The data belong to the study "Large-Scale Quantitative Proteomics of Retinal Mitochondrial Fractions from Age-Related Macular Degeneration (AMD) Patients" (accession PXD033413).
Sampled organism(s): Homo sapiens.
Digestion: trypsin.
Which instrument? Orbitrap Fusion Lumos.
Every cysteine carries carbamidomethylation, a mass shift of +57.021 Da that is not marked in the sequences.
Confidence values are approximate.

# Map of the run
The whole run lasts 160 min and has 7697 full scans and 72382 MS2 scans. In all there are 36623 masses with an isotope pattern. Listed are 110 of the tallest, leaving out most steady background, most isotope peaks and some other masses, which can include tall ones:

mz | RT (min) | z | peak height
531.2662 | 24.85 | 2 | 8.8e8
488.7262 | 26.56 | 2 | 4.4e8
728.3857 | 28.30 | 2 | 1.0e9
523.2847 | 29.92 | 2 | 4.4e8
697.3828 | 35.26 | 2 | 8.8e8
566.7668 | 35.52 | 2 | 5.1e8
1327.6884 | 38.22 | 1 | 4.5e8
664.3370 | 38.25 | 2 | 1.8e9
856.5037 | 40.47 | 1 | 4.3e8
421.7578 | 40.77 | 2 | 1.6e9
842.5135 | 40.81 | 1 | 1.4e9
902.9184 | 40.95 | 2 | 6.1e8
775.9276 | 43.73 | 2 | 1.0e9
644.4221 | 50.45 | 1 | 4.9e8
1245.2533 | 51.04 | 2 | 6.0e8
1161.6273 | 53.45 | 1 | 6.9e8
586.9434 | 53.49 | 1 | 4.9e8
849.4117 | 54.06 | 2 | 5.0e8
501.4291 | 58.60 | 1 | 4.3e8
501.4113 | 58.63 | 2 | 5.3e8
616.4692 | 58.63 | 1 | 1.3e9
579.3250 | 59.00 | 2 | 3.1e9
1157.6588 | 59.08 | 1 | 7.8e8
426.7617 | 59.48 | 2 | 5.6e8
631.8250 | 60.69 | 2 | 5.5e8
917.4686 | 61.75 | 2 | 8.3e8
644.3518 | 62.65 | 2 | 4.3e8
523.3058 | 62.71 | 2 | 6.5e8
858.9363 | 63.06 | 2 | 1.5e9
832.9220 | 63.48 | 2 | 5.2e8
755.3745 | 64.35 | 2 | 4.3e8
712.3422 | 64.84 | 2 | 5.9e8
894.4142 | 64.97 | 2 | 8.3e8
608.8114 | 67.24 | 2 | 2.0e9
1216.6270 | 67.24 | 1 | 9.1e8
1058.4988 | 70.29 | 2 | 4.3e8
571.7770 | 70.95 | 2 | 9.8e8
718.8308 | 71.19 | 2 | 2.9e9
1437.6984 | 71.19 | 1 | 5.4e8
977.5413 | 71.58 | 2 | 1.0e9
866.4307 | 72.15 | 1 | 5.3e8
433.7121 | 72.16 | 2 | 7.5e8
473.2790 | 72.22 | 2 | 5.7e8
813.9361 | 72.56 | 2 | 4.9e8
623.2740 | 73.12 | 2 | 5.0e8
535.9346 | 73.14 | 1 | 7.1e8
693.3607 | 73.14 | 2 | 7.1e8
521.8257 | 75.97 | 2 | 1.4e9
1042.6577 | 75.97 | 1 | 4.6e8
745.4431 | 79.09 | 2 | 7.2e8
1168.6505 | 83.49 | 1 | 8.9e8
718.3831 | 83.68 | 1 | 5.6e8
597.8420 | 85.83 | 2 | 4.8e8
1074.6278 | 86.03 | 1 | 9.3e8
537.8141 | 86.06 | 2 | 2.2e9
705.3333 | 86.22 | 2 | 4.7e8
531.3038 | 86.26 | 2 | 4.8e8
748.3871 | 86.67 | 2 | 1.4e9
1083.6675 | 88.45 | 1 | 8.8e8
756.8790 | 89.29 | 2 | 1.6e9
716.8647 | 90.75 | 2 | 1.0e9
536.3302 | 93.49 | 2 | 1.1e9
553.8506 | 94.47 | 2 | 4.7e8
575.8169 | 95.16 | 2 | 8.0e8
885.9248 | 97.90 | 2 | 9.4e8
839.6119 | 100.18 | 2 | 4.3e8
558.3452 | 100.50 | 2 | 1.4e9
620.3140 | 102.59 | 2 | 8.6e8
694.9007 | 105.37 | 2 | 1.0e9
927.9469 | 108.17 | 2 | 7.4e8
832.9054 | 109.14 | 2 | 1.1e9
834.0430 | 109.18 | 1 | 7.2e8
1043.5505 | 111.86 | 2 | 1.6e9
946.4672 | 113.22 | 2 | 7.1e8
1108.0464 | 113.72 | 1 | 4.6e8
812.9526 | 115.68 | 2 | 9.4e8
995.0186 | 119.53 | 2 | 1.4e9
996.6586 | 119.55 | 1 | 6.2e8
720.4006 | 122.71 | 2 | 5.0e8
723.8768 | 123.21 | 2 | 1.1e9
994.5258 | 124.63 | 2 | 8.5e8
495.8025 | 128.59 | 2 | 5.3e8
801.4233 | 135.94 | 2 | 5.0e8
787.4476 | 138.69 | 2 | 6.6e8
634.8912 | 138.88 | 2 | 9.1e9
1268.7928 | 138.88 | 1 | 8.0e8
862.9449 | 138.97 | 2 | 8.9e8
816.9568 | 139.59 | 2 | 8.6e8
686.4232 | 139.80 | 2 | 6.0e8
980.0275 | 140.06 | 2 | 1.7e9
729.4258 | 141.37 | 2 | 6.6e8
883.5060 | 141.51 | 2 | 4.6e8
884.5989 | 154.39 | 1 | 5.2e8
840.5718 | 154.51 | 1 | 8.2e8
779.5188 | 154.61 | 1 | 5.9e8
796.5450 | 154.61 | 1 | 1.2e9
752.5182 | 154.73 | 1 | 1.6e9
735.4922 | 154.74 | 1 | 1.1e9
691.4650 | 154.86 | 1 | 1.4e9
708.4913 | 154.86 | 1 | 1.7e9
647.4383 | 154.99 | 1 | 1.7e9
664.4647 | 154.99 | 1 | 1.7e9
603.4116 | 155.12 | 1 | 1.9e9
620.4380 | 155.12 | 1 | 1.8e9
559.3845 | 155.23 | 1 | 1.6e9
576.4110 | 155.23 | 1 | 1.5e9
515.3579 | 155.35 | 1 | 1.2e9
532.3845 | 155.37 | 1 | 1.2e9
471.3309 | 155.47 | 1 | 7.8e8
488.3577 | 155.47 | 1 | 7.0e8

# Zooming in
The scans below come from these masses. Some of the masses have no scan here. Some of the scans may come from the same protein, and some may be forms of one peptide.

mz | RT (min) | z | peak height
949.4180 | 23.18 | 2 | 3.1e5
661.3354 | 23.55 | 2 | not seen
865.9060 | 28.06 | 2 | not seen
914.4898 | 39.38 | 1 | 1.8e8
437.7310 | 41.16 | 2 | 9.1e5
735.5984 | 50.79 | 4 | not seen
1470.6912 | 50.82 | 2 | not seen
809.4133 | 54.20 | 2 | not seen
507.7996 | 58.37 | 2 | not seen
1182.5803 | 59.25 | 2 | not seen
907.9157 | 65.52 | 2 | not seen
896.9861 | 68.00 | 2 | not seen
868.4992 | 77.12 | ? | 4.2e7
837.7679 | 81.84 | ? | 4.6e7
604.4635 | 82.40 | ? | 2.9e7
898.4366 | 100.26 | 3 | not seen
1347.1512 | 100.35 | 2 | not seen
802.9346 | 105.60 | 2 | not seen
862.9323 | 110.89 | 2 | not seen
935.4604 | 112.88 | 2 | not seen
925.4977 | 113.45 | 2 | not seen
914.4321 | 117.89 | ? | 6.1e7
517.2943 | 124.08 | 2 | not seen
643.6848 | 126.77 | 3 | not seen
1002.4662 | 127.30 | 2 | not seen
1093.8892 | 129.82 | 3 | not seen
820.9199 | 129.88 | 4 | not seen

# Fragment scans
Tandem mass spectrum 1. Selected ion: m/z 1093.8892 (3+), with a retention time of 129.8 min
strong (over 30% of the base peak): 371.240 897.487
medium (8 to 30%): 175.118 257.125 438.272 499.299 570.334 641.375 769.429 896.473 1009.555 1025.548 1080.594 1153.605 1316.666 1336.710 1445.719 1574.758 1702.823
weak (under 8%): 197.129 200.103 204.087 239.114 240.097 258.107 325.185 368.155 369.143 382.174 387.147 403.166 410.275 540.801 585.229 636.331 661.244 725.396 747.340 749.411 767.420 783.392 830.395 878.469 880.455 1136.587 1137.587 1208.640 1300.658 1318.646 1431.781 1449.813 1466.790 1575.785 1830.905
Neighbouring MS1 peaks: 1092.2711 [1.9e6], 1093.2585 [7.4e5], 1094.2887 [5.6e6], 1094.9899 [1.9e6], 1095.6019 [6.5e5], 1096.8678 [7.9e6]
Annotated peaks:
* 175.118 = y(1) +R
* 371.240 = y(3) +PV
* 499.299 = y(4) +Q
* 570.334 = y(5) +A
* 641.375 = y(6) +A
* 769.429 = y(7) +Q
* 897.487 = y(8) +Q
* 1025.548 = y(9) +Q
* 1153.605 = y(10) +Q
* 1316.666 = y(11) +Y
* 1445.719 = y(12) +E
* 1574.758 = y(13) +E
* 1702.823 = y(14) +Q
* 325.185 = b(4)
* 438.272 = b(5) +L
* 767.420 = b(8) +TDL
* 896.473 = b(9) +E
* 1009.555 = b(10) +L
* 1080.594 = b(11) +A
* 1208.640 = b(12) +Q
* 1336.710 = b(13) +Q
* 1449.813 = b(14) +L
* 880.455 = y(8)-NH3
* 1136.587 = y(10)-NH3
* 636.331 = b(7)-H2O
* 749.411 = b(8)-H2O
* 878.469 = b(9)-H2O
* 1431.781 = b(14)-H2O
* 410.275 = a(5)
* 197.129 = internal-PV
* 200.103 = internal-AQ
* 240.097 = internal-QE-H2O
* 257.125 = internal-QQ
* 258.107 = internal-QE
* 1137.587 = y(10)-NH3 13C
Best candidate: GPLGLTDLELAQQLQQEEYQQQQAAQPVR, high

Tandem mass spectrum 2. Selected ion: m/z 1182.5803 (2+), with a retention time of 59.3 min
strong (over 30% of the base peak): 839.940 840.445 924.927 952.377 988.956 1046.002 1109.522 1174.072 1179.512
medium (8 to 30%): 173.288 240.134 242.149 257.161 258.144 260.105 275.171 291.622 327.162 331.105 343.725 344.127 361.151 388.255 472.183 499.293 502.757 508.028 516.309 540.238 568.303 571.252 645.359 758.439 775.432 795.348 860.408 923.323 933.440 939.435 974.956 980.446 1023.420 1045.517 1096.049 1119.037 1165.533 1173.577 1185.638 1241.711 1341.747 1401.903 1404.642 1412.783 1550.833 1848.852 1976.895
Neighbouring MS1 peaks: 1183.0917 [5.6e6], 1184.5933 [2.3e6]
Annotated peaks:
* 275.171 = y(2) +QK
* 388.255 = y(3) +L
* 516.309 = y(4) +Q
* 645.359 = y(5) +E
* 758.439 = y(6) +L
* 1185.638 = y(10)
* 1341.747 = y(11) +R
* 1412.783 = y(12) +A
* 775.432 = y(13)++ +H
* 839.940 = y(14)++ +E
* 344.127 = b(3) +(-17.03)-QTM
* 472.183 = b(4) +Q
* 571.252 = b(5) +V
* 952.377 = b(8) +DEH
* 1023.420 = b(9) +A
* 1179.512 = b(10) +R
* 1404.642 = b(12) +PQ
* 860.408 = b(15)++ +TTL
* 1848.852 = b(16) +E
* 924.927 = b(16)++
* 1976.895 = b(17) +Q
* 988.956 = b(17)++
* 1045.517 = b(18)++ +L
* 1109.522 = b(19)++ +Q
* 257.161 = y(2)-H2O
* 258.144 = y(2)-NH3
* 499.293 = y(4)-NH3
* 795.348 = b(14)-NH3++
* 980.446 = b(17)-NH3++
* 1173.577 = prec-H2O++
* 1174.072 = prec-NH3++
* 242.149 = internal-QL
* 260.105 = internal-MQ
* 361.151 = internal-TMQ
* 840.445 = y(14)++ 13C
Best candidate: (-17.03)-QTMQVDEHARPQTTLEQLQK, high

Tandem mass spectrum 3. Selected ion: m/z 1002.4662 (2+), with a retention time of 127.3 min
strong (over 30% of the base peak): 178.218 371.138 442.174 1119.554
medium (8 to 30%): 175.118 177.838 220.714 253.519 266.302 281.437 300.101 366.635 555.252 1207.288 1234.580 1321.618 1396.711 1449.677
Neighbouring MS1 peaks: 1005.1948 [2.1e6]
Annotated peaks:
* 175.118 = y(1) +R
* 1119.554 = y(8)
* 1234.580 = y(9) +D
* 1321.618 = y(10) +S
* 1449.677 = y(11) +Q
* 300.101 = b(3) +(-18.01)-EGM
* 371.138 = b(4) +A
* 442.174 = b(5) +A
* 555.252 = b(6) +L
Best candidate: (-18.01)-EGMAALQSDPWQQELYR, medium

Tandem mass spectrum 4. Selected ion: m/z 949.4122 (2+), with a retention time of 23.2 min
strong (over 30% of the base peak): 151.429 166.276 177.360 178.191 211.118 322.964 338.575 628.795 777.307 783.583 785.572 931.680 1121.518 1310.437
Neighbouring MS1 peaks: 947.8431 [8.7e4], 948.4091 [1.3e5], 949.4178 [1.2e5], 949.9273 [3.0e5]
Annotated peaks:
* 777.307 = y(6)
* 1121.518 = b(12)
* 211.118 = b(2)-NH3
Best candidate: ARPPGGGAAPCEPGCQCR, low

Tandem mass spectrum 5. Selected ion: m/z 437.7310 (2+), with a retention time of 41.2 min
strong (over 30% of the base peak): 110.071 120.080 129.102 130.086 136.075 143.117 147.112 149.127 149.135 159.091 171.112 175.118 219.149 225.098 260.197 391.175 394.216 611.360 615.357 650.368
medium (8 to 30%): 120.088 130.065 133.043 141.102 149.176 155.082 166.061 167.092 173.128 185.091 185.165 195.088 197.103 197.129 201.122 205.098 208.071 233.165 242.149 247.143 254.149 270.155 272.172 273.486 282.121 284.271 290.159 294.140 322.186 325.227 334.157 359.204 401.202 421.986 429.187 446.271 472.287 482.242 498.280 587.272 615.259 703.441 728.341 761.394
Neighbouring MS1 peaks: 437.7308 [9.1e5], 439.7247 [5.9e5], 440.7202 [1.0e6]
Annotated peaks:
* 147.112 = y(1) +K
* 260.197 = y(2) +L
* 446.271 = y(3) +W
* 650.368 = y(5) +GF
* 394.216 = y(6)++ +H
* 225.098 = b(2) +SH
* 282.121 = b(3) +G
* 429.187 = b(4) +F
* 615.259 = b(5) +W
* 728.341 = b(6) +L
* 129.102 = y(1)-H2O
* 130.086 = y(1)-NH3
* 197.103 = a(2)
* 587.272 = a(5)
* 391.175 = internal-GFW
* 110.071 = Imm-H
* 120.080 = Imm-F
* 159.091 = Imm-W
Best candidate: SHGFWLK, high

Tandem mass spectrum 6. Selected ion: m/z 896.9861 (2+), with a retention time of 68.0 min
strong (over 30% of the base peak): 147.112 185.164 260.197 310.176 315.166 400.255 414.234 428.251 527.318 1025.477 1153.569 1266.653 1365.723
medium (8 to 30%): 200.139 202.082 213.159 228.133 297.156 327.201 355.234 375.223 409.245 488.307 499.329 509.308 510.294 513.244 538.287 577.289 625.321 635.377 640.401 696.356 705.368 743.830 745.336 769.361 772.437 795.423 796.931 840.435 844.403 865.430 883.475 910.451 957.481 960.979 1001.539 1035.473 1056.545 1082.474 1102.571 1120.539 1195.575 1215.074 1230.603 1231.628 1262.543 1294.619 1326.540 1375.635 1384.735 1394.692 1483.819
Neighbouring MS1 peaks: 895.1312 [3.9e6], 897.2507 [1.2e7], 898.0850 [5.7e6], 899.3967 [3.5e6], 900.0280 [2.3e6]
Annotated peaks:
* 147.112 = y(1) +K
* 310.176 = y(2) +Y
* 409.245 = y(3) +V
* 538.287 = y(4) +E
* 625.321 = y(5) +S
* 696.356 = y(6) +A
* 795.423 = y(7) +V
* 910.451 = y(8) +D
* 1025.477 = y(9) +D
* 513.244 = y(9)++
* 1153.569 = y(10) +K
* 577.289 = y(10)++
* 1266.653 = y(11) +I
* 1365.723 = y(12) +V
* 796.931 = y(14)++ +NI
* 840.435 = y(15)++ +S
* 315.166 = b(3) +ISN
* 428.251 = b(4) +I
* 527.318 = b(5) +V
* 640.401 = b(6) +I
* 1384.735 = b(13)
* 1483.819 = b(14) +V
* 297.156 = b(3)-H2O
* 509.308 = b(5)-H2O
* 510.294 = b(5)-NH3
* 400.255 = a(4)
* 185.164 = internal-IV-CO
* 200.139 = internal-NI-CO
* 202.082 = internal-SN
* 213.159 = internal-IV
* 228.133 = internal-NI
* 327.201 = internal-NIV
* 414.234 = internal-SNIV
Best candidate: ISNIVIKDDVASEVYK, high

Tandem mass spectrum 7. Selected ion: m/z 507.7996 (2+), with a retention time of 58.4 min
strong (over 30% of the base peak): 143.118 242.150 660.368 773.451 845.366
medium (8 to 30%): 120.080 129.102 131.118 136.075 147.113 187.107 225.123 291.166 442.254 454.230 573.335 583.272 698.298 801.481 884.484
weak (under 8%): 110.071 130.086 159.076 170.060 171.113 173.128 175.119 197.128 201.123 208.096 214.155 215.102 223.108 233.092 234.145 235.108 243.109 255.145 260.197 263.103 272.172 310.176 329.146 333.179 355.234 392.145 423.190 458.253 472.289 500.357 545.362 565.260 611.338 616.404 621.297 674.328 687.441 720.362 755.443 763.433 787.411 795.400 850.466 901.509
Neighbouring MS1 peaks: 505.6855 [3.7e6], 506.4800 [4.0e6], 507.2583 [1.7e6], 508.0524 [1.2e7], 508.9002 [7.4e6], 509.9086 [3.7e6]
Annotated peaks:
* 175.119 = y(1) +R
* 272.172 = y(2) +P
* 472.289 = y(4) +SL
* 573.335 = y(5) +T
* 660.368 = y(6) +S
* 773.451 = y(7) +I
* 901.509 = y(8) +Q
* 242.150 = b(2) +LQ
* 355.234 = b(3) +I
* 255.145 = y(2)-NH3
* 755.443 = y(7)-H2O
* 884.484 = y(8)-NH3
* 442.254 = y(8)-H2O++
* 225.123 = b(2)-NH3
* 214.155 = a(2)
* 173.128 = internal-IS-CO
* 201.123 = internal-IS
Best candidate: LQISTSLPR, high
Likely interfering peptide: GLFDEYGSK (2+), giving y(1) 147.113, b(2) 171.113, y(2) 234.145, y(3) 291.166, y(4) 454.230, y(5) 583.272, y(6) 698.298, y(7) 845.366

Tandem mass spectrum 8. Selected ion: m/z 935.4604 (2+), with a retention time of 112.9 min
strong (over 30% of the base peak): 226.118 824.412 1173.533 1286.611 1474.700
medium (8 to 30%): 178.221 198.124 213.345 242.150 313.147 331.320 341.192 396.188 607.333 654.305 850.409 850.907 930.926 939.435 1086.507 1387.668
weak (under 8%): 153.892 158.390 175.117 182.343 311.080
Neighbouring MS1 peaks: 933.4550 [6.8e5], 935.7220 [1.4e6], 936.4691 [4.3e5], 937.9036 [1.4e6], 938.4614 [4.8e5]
Annotated peaks:
* 175.117 = y(1) +R
* 654.305 = y(5)
* 824.412 = y(7) +GI
* 939.435 = y(8) +D
* 1086.507 = y(9) +F
* 1173.533 = y(10) +S
* 1286.611 = y(11) +I
* 1387.668 = y(12) +T
* 1474.700 = y(13) +S
* 850.409 = y(15)++ +PQ
* 198.124 = internal-PQ-CO
* 226.118 = internal-PQ
* 850.907 = y(15)++ 13C
Best candidate: GLPQSTISFDGIYANMR, high

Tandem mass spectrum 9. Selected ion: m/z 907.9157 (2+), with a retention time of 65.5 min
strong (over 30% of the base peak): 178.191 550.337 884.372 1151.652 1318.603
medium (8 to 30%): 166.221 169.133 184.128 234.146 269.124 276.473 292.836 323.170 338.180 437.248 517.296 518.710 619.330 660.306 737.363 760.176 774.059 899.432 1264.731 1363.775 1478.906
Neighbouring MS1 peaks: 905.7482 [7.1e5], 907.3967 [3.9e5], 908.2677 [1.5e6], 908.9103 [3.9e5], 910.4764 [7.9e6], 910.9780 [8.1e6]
Annotated peaks:
* 884.372 = y(6)
* 1318.603 = y(10)
* 269.124 = b(3) +NGP
* 338.180 = internal-SHL
Best candidate: NGPVEPSHLWEAYCR, low

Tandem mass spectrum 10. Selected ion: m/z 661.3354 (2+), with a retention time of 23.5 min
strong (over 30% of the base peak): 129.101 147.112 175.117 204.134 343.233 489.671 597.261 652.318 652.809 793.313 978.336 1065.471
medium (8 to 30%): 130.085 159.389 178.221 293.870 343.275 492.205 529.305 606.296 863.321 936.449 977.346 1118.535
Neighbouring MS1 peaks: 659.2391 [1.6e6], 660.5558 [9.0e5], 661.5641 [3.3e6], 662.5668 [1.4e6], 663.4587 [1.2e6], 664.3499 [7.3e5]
Annotated peaks:
* 147.112 = y(1) +K
* 204.134 = y(2) +G
* 1065.471 = y(9)
* 1118.535 = b(9)
* 129.101 = y(1)-H2O
* 130.085 = y(1)-NH3
Best candidate: KKEEEMETLGK, fairly high

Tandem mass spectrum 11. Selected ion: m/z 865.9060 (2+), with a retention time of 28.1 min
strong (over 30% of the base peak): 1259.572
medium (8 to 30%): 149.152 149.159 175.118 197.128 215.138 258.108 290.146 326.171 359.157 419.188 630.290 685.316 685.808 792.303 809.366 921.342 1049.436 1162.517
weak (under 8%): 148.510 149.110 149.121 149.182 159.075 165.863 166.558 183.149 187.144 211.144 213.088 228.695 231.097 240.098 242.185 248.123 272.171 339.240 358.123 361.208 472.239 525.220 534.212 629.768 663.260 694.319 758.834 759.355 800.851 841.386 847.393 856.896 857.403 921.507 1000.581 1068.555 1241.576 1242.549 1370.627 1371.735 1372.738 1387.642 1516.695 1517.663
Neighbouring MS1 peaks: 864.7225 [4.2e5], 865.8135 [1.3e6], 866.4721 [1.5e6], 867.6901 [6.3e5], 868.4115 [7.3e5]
Annotated peaks:
* 175.118 = y(1) +R
* 290.146 = y(2) +D
* 419.188 = y(3) +E
* 534.212 = y(4) +D
* 663.260 = y(5) +E
* 792.303 = y(6) +E
* 921.342 = y(7) +E
* 1049.436 = y(8) +K
* 525.220 = y(8)++
* 1162.517 = y(9) +L
* 1259.572 = y(10) +P
* 630.290 = y(10)++
* 1387.642 = y(11) +Q
* 694.319 = y(11)++
* 758.834 = y(12)++ +E
* 809.366 = y(13)++ +T
* 215.138 = b(2) +IT
* 472.239 = b(4) +EQ
* 1068.555 = b(9)
* 1241.576 = y(10)-H2O
* 1242.549 = y(10)-NH3
* 685.316 = y(11)-H2O++
* 685.808 = y(11)-NH3++
* 800.851 = y(13)-NH3++
* 197.128 = b(2)-H2O
* 326.171 = b(3)-H2O
* 921.507 = b(8)-H2O
* 187.144 = a(2)
* 856.896 = prec-H2O++
* 857.403 = prec-NH3++
* 183.149 = internal-PL-CO
* 211.144 = internal-PL
* 213.088 = internal-TE-H2O
* 231.097 = internal-TE
* 240.098 = internal-EQ-H2O
* 242.185 = internal-LK
* 258.108 = internal-EQ
* 339.240 = internal-PLK
* 359.157 = internal-TEQ
Best candidate: ITEQPLKEEEDEDR, high

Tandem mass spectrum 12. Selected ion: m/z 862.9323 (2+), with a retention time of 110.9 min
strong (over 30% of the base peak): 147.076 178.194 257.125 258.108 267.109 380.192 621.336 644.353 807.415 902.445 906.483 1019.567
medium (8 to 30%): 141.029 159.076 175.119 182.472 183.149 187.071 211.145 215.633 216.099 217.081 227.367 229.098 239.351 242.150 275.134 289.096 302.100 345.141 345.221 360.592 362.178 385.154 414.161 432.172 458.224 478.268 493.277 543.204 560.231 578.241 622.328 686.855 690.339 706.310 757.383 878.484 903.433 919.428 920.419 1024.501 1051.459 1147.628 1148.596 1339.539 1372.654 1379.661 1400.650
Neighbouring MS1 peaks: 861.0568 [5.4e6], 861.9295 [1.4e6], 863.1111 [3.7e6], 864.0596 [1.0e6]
Annotated peaks:
* 147.076 = y(1) +Q
* 275.134 = y(2) +Q
* 578.241 = y(5) +TDS
* 267.109 = b(2) +HE
* 380.192 = b(3) +I
* 493.277 = b(4) +L
* 621.336 = b(5) +Q
* 807.415 = b(6) +W
* 906.483 = b(7) +V
* 1019.567 = b(8) +L
* 1147.628 = b(9) +Q
* 257.125 = y(2)-H2O
* 258.108 = y(2)-NH3
* 345.141 = y(3)-NH3
* 560.231 = y(5)-H2O
* 362.178 = b(3)-H2O
* 878.484 = a(7)
* 216.099 = internal-SQ
* 217.081 = internal-TD
* 242.150 = internal-LQ
* 432.172 = internal-QTDS
* 458.224 = internal-LQTD
Best candidate: HEILQWVLQTDSQQ, high

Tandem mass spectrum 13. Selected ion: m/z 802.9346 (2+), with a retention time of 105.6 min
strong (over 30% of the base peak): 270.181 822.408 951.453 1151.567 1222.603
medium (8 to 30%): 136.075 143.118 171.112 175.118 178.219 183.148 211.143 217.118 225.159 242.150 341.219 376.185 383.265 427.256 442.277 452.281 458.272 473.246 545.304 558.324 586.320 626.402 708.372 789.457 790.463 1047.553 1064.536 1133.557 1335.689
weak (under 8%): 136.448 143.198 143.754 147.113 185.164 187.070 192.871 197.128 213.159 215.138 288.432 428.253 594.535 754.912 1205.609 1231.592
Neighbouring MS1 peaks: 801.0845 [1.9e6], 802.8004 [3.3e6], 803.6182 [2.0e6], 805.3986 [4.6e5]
Annotated peaks:
* 175.118 = y(1) +R
* 458.272 = y(4) +PVS
* 545.304 = y(5) +S
* 708.372 = y(6) +Y
* 822.408 = y(7) +N
* 951.453 = y(8) +E
* 1064.536 = y(9) +L
* 1151.567 = y(10) +S
* 1222.603 = y(11) +A
* 1335.689 = y(12) +I
* 171.112 = b(2) +GL
* 270.181 = b(3) +V
* 383.265 = b(4) +I
* 1133.557 = y(10)-H2O
* 143.118 = a(2)
* 185.164 = internal-LV-CO
* 197.128 = internal-PV
* 213.159 = internal-LV
* 136.075 = Imm-Y
Best candidate: GLVIASLENYSPVSR, high

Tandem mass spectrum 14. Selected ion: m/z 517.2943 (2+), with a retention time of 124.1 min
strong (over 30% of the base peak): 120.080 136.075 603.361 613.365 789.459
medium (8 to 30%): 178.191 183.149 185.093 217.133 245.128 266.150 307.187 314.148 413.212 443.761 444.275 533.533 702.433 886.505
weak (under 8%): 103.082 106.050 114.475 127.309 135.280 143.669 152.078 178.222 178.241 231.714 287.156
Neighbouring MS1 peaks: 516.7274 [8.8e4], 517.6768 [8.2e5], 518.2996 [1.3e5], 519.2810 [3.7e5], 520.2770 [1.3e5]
Annotated peaks:
* 603.361 = y(5)
* 702.433 = y(6) +V
* 789.459 = y(7) +S
* 886.505 = y(8) +P
* 443.761 = y(8)++
* 245.128 = b(2) +FP
* 314.148 = b(3)-H2O
* 413.212 = b(4)-H2O
* 217.133 = a(2)
* 185.093 = internal-PS
* 120.080 = Imm-F
Best candidate: FPSVPLFAR, high

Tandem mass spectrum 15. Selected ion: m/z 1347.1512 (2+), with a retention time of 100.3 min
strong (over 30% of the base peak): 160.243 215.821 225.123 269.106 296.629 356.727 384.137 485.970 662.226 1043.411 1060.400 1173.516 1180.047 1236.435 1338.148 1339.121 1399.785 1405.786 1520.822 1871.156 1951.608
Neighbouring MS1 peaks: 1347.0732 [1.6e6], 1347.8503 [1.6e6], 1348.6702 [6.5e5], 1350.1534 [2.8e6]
Annotated peaks:
* 1405.786 = y(13)
* 1520.822 = y(14) +D
* 269.106 = b(2) +MH
* 384.137 = b(3) +D
* 662.226 = b(5) +YD
* 1060.400 = b(9)
* 1173.516 = b(10) +L
* 1338.148 = prec-H2O++
Best candidate: MHDYDGNNLLDGLELSTAITHVHK, fairly high

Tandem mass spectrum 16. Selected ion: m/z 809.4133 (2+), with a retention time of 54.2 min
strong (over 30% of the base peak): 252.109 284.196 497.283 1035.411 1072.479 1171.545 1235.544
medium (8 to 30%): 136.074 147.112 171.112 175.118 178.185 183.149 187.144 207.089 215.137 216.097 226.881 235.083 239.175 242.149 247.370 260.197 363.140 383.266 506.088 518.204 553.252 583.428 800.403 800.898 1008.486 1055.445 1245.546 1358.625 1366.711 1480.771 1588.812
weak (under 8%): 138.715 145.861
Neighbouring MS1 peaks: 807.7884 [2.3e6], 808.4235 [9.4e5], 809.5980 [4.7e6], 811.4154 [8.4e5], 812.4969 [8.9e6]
Annotated peaks:
* 147.112 = y(1) +K
* 260.197 = y(2) +I
* 583.428 = y(5) +PLI
* 1366.711 = y(13)
* 1480.771 = y(14) +N
* 252.109 = b(2) +HN
* 1035.411 = b(10)
* 518.204 = b(10)++
* 1245.546 = b(12) +PL
* 1358.625 = b(13) +I
* 235.083 = b(2)-NH3
* 363.140 = b(3)-H2O
* 800.403 = prec-H2O++
* 800.898 = prec-NH3++
Best candidate: HNEETGD(-18.01)NVGPLIIK, low; else HNEET(-18.01)GDNVGPLIIK, very low; else HNE(-18.01)ETGDNVGPLIIK, very low; else HNEE(-18.01)TGDNVGPLIIK, very low
The doubt is over which residue is modified.

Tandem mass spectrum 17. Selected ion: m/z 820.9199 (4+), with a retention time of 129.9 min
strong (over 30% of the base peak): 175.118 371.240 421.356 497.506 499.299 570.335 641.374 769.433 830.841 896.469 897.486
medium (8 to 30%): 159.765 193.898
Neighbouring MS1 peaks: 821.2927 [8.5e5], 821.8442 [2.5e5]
Annotated peaks:
* 175.118 = y(1) +R
* 371.240 = y(3) +PV
* 499.299 = y(4) +Q
* 570.335 = y(5) +A
* 641.374 = y(6) +A
* 769.433 = y(7) +Q
* 897.486 = y(8) +Q
* 896.469 = b(9)
Best candidate: GPLGLTDLELAQQLQQEEYQQQQAAQPVR picked at isotope +1, fairly high

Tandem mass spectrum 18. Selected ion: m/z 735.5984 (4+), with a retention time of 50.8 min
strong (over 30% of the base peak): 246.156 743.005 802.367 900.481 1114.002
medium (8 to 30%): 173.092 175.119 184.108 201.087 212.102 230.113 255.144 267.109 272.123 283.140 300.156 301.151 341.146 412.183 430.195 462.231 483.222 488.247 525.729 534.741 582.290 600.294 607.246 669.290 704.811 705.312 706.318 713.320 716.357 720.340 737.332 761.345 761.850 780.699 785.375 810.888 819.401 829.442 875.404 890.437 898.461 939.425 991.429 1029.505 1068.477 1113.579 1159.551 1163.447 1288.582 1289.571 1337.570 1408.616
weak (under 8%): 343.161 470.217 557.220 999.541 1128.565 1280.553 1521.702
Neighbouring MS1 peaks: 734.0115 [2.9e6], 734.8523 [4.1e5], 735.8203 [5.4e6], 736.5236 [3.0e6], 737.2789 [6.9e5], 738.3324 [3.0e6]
Annotated peaks:
* 175.119 = y(1) +R
* 246.156 = y(2) +A
* 462.231 = y(4) +TD
* 705.312 = y(6) +QD
* 802.367 = y(7) +P
* 939.425 = y(8) +H
* 470.217 = y(8)++
* 1068.477 = y(9) +E
* 534.741 = y(9)++
* 1280.553 = y(11) +PD
* 1337.570 = y(12) +G
* 669.290 = y(12)++
* 1408.616 = y(13) +A
* 704.811 = y(13)++
* 1521.702 = y(14) +L
* 761.345 = y(14)++
* 810.888 = y(15)++ +V
* 875.404 = y(16)++ +E
* 1114.002 = y(20)++
* 743.005 = y(20)+++
* 780.699 = y(21)+++ +I
* 230.113 = b(3) +AGT
* 301.151 = b(4) +A
* 430.195 = b(5) +E
* 600.294 = b(7) +AV
* 525.729 = y(9)-H2O++
* 212.102 = b(3)-H2O
* 283.140 = b(4)-H2O
* 412.183 = b(5)-H2O
* 483.222 = b(6)-H2O
* 582.290 = b(7)-H2O
* 173.092 = internal-TA
* 201.087 = internal-AE
* 267.109 = internal-HE
* 272.123 = internal-AEA
* 300.156 = internal-EAV
* 341.146 = internal-PEN
* 557.220 = internal-PQDTD
* 607.246 = internal-PENHE
* 706.318 = internal-PENHEV
* 761.850 = y(14)++ 13C
Best candidate: AGTAEAVIPENHEVLAGPDEHPQDTDAR, high
Likely interfering peptide: VGAENVAIVEPSER (2+), giving y(4) 488.247, y(6) 716.357, y(7) 829.442, y(8) 900.481, y(9) 999.541

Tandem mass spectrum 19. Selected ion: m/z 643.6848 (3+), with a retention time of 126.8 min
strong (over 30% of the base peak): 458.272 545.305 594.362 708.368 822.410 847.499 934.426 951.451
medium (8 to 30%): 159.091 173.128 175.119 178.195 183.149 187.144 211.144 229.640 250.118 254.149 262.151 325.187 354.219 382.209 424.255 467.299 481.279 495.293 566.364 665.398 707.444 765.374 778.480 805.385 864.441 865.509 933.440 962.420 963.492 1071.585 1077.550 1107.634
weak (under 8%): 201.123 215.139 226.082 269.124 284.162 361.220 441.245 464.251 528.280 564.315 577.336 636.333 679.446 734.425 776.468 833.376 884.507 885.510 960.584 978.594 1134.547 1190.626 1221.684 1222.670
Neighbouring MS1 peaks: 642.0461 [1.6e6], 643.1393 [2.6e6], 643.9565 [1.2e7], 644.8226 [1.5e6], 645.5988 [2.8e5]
Relative to scan 13, the neutral mass is about 324.18 Da heavier. The peaks in common include that scan's y(1), y(4), y(5), y(6), y(7) and y(8). Moved by the same mass: scan 13's b(2) to 495.293 (b(5) here), b(3) to 594.362 (b(6) here), b(4) to 707.444 (b(7) here).
Annotated peaks:
* 175.119 = y(1) +R
* 262.151 = y(2) +S
* 361.220 = y(3) +V
* 458.272 = y(4) +P
* 229.640 = y(4)++
* 545.305 = y(5) +S
* 708.368 = y(6) +Y
* 822.410 = y(7) +N
* 951.451 = y(8) +E
* 211.144 = b(2) +LP
* 325.187 = b(3) +N
* 382.209 = b(4) +G
* 495.293 = b(5) +L
* 594.362 = b(6) +V
* 707.444 = b(7) +I
* 778.480 = b(8) +A
* 865.509 = b(9) +S
* 978.594 = b(10) +L
* 1107.634 = b(11) +E
* 1221.684 = b(12) +N
* 441.245 = y(4)-NH3
* 528.280 = y(5)-NH3
* 805.385 = y(7)-NH3
* 933.440 = y(8)-H2O
* 934.426 = y(8)-NH3
* 1134.547 = y(10)-NH3
* 577.336 = b(6)-NH3
* 847.499 = b(9)-H2O
* 960.584 = b(10)-H2O
* 183.149 = a(2)
* 467.299 = a(5)
* 566.364 = a(6)
* 679.446 = a(7)
* 173.128 = internal-SL-CO
* 201.123 = internal-SL
* 269.124 = internal-PNG
* 284.162 = internal-SPV
* 481.279 = internal-PNGLV
Best candidate: LPNGLVIASLENYSPVSR, high

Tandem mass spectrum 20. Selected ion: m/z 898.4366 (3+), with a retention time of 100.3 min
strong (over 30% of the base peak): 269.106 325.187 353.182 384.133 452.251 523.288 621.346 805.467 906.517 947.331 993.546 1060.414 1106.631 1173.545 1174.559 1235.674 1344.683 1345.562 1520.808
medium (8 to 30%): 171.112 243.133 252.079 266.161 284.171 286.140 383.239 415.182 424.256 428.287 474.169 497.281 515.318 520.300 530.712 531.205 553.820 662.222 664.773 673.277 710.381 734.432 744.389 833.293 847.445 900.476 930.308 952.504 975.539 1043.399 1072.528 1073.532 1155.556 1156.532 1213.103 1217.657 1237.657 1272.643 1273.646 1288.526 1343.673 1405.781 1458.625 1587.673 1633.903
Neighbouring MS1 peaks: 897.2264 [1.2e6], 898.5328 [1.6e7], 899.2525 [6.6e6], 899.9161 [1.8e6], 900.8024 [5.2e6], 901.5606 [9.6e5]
Same neutral mass as scan 15, in a different charge state and at about the same time. The peaks in common include scan 15's b(2), b(3), b(5), b(9), y(13) and y(14).
Annotated peaks:
* 284.171 = y(2) +HK
* 383.239 = y(3) +V
* 520.300 = y(4) +H
* 621.346 = y(5) +T
* 734.432 = y(6) +I
* 805.467 = y(7) +A
* 906.517 = y(8) +T
* 993.546 = y(9) +S
* 497.281 = y(9)++
* 1106.631 = y(10) +L
* 553.820 = y(10)++
* 1235.674 = y(11) +E
* 1405.781 = y(13) +GL
* 1520.808 = y(14) +D
* 1633.903 = y(15) +L
* 1213.103 = y(22)++
* 269.106 = b(2) +MH
* 384.133 = b(3) +D
* 662.222 = b(5) +YD
* 833.293 = b(7) +GN
* 947.331 = b(8) +N
* 474.169 = b(8)++
* 1060.414 = b(9) +L
* 530.712 = b(9)++
* 1288.526 = b(11) +LD
* 673.277 = b(12)++ +G
* 1458.625 = b(13) +L
* 1587.673 = b(14) +E
* 266.161 = y(2)-H2O
* 975.539 = y(9)-H2O
* 1217.657 = y(11)-H2O
* 930.308 = b(8)-NH3
* 171.112 = internal-GL
* 243.133 = internal-LE
* 286.140 = internal-LDG
* 415.182 = internal-DGLE
Best candidate: MHDYDGNNLLDGLELSTAITHVHK, high

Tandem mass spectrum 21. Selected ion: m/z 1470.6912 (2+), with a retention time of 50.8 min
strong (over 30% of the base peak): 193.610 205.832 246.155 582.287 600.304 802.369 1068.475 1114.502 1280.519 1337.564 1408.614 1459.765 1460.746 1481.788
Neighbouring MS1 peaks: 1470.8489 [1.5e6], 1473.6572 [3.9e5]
Annotated peaks:
* 246.155 = y(2) +AR
* 802.369 = y(7)
* 1068.475 = y(9) +EH
* 1337.564 = y(12) +GPD
* 1408.614 = y(13) +A
* 600.304 = b(7)
* 582.287 = b(7)-H2O
Best candidate: AGTAEAVIPENHEVLAGPDEHPQDTDAR picked at isotope +1, low

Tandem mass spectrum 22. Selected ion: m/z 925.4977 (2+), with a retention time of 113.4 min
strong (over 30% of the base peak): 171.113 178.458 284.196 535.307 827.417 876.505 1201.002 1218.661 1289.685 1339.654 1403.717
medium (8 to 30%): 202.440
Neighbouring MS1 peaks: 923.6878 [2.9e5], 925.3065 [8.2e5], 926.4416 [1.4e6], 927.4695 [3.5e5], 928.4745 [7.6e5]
Annotated peaks:
* 535.307 = y(5)
* 876.505 = y(8) +EVI
* 1218.661 = y(11) +ENV
* 1289.685 = y(12) +A
* 1403.717 = y(13) +N
* 171.113 = b(2) +VA
* 284.196 = b(3) +L
Best candidate: VALYNAENVEVILTSSK, fairly high

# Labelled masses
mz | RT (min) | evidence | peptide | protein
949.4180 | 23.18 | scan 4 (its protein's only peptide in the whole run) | ARPPGGGAAPCEPGCQCR (uncertain) | FZD8, if the peptide is right (rests on one peptide)
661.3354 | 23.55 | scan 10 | KKEEEMETLGK | BTC
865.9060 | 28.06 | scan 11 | ITEQPLKEEEDEDR | ERMN
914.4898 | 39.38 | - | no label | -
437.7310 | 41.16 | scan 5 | SHGFWLK | TMEM231
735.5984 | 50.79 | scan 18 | AGTAEAVIPENHEVLAGPDEHPQDTDAR | MINDY1
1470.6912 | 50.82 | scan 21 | AGTAEAVIPENHEVLAGPDEHPQDTDAR picked at isotope +1 (uncertain) | MINDY1, if the peptide is right
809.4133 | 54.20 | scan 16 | HNEETGD(-18.01)NVGPLIIK (site uncertain) | CISD1
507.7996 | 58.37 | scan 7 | LQISTSLPR | TRAPPC9
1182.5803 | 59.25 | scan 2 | (-17.03)-QTMQVDEHARPQTTLEQLQK | ACAA2
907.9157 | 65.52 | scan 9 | NGPVEPSHLWEAYCR (uncertain) | SNX19, if the peptide is right
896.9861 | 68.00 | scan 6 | ISNIVIKDDVASEVYK | PIGS
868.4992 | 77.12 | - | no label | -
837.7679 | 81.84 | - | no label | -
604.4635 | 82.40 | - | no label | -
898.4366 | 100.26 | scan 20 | MHDYDGNNLLDGLELSTAITHVHK | MCFD2
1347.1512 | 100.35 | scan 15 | MHDYDGNNLLDGLELSTAITHVHK | MCFD2
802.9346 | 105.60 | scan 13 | GLVIASLENYSPVSR | UQCRC2
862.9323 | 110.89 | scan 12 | HEILQWVLQTDSQQ | LRRC59
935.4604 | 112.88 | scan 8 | GLPQSTISFDGIYANMR | ATXN2
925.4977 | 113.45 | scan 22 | VALYNAENVEVILTSSK | CYP4V2
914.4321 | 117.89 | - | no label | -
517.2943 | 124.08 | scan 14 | FPSVPLFAR | CYP4V2
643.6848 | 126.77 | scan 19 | LPNGLVIASLENYSPVSR | UQCRC2
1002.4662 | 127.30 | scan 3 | (-18.01)-EGMAALQSDPWQQELYR (uncertain) | ACADVL, if the peptide is right
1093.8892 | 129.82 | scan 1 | GPLGLTDLELAQQLQQEEYQQQQAAQPVR | MINDY1
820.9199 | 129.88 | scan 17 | GPLGLTDLELAQQLQQEEYQQQQAAQPVR picked at isotope +1 | MINDY1

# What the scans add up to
- Scans 1, 17 and 18: 2 peptides of Ubiquitin carboxyl-terminal hydrolase MINDY-1 (MINDY1, Q8N5J2). These scans cover residues 14-41 and 406-434 of its 469 residues. Scan 21 may belong here too.
- Scans 13 and 19: 2 peptides of Cytochrome b-c1 complex subunit 2, mitochondrial (UQCRC2, P22695). These scans cover residues 43-60 of its 453 residues.
- Scans 14 and 22: 2 peptides of Cytochrome P450 4V2 (CYP4V2, Q6ZWL3). These scans cover residues 100-116 and 392-400 of its 525 residues.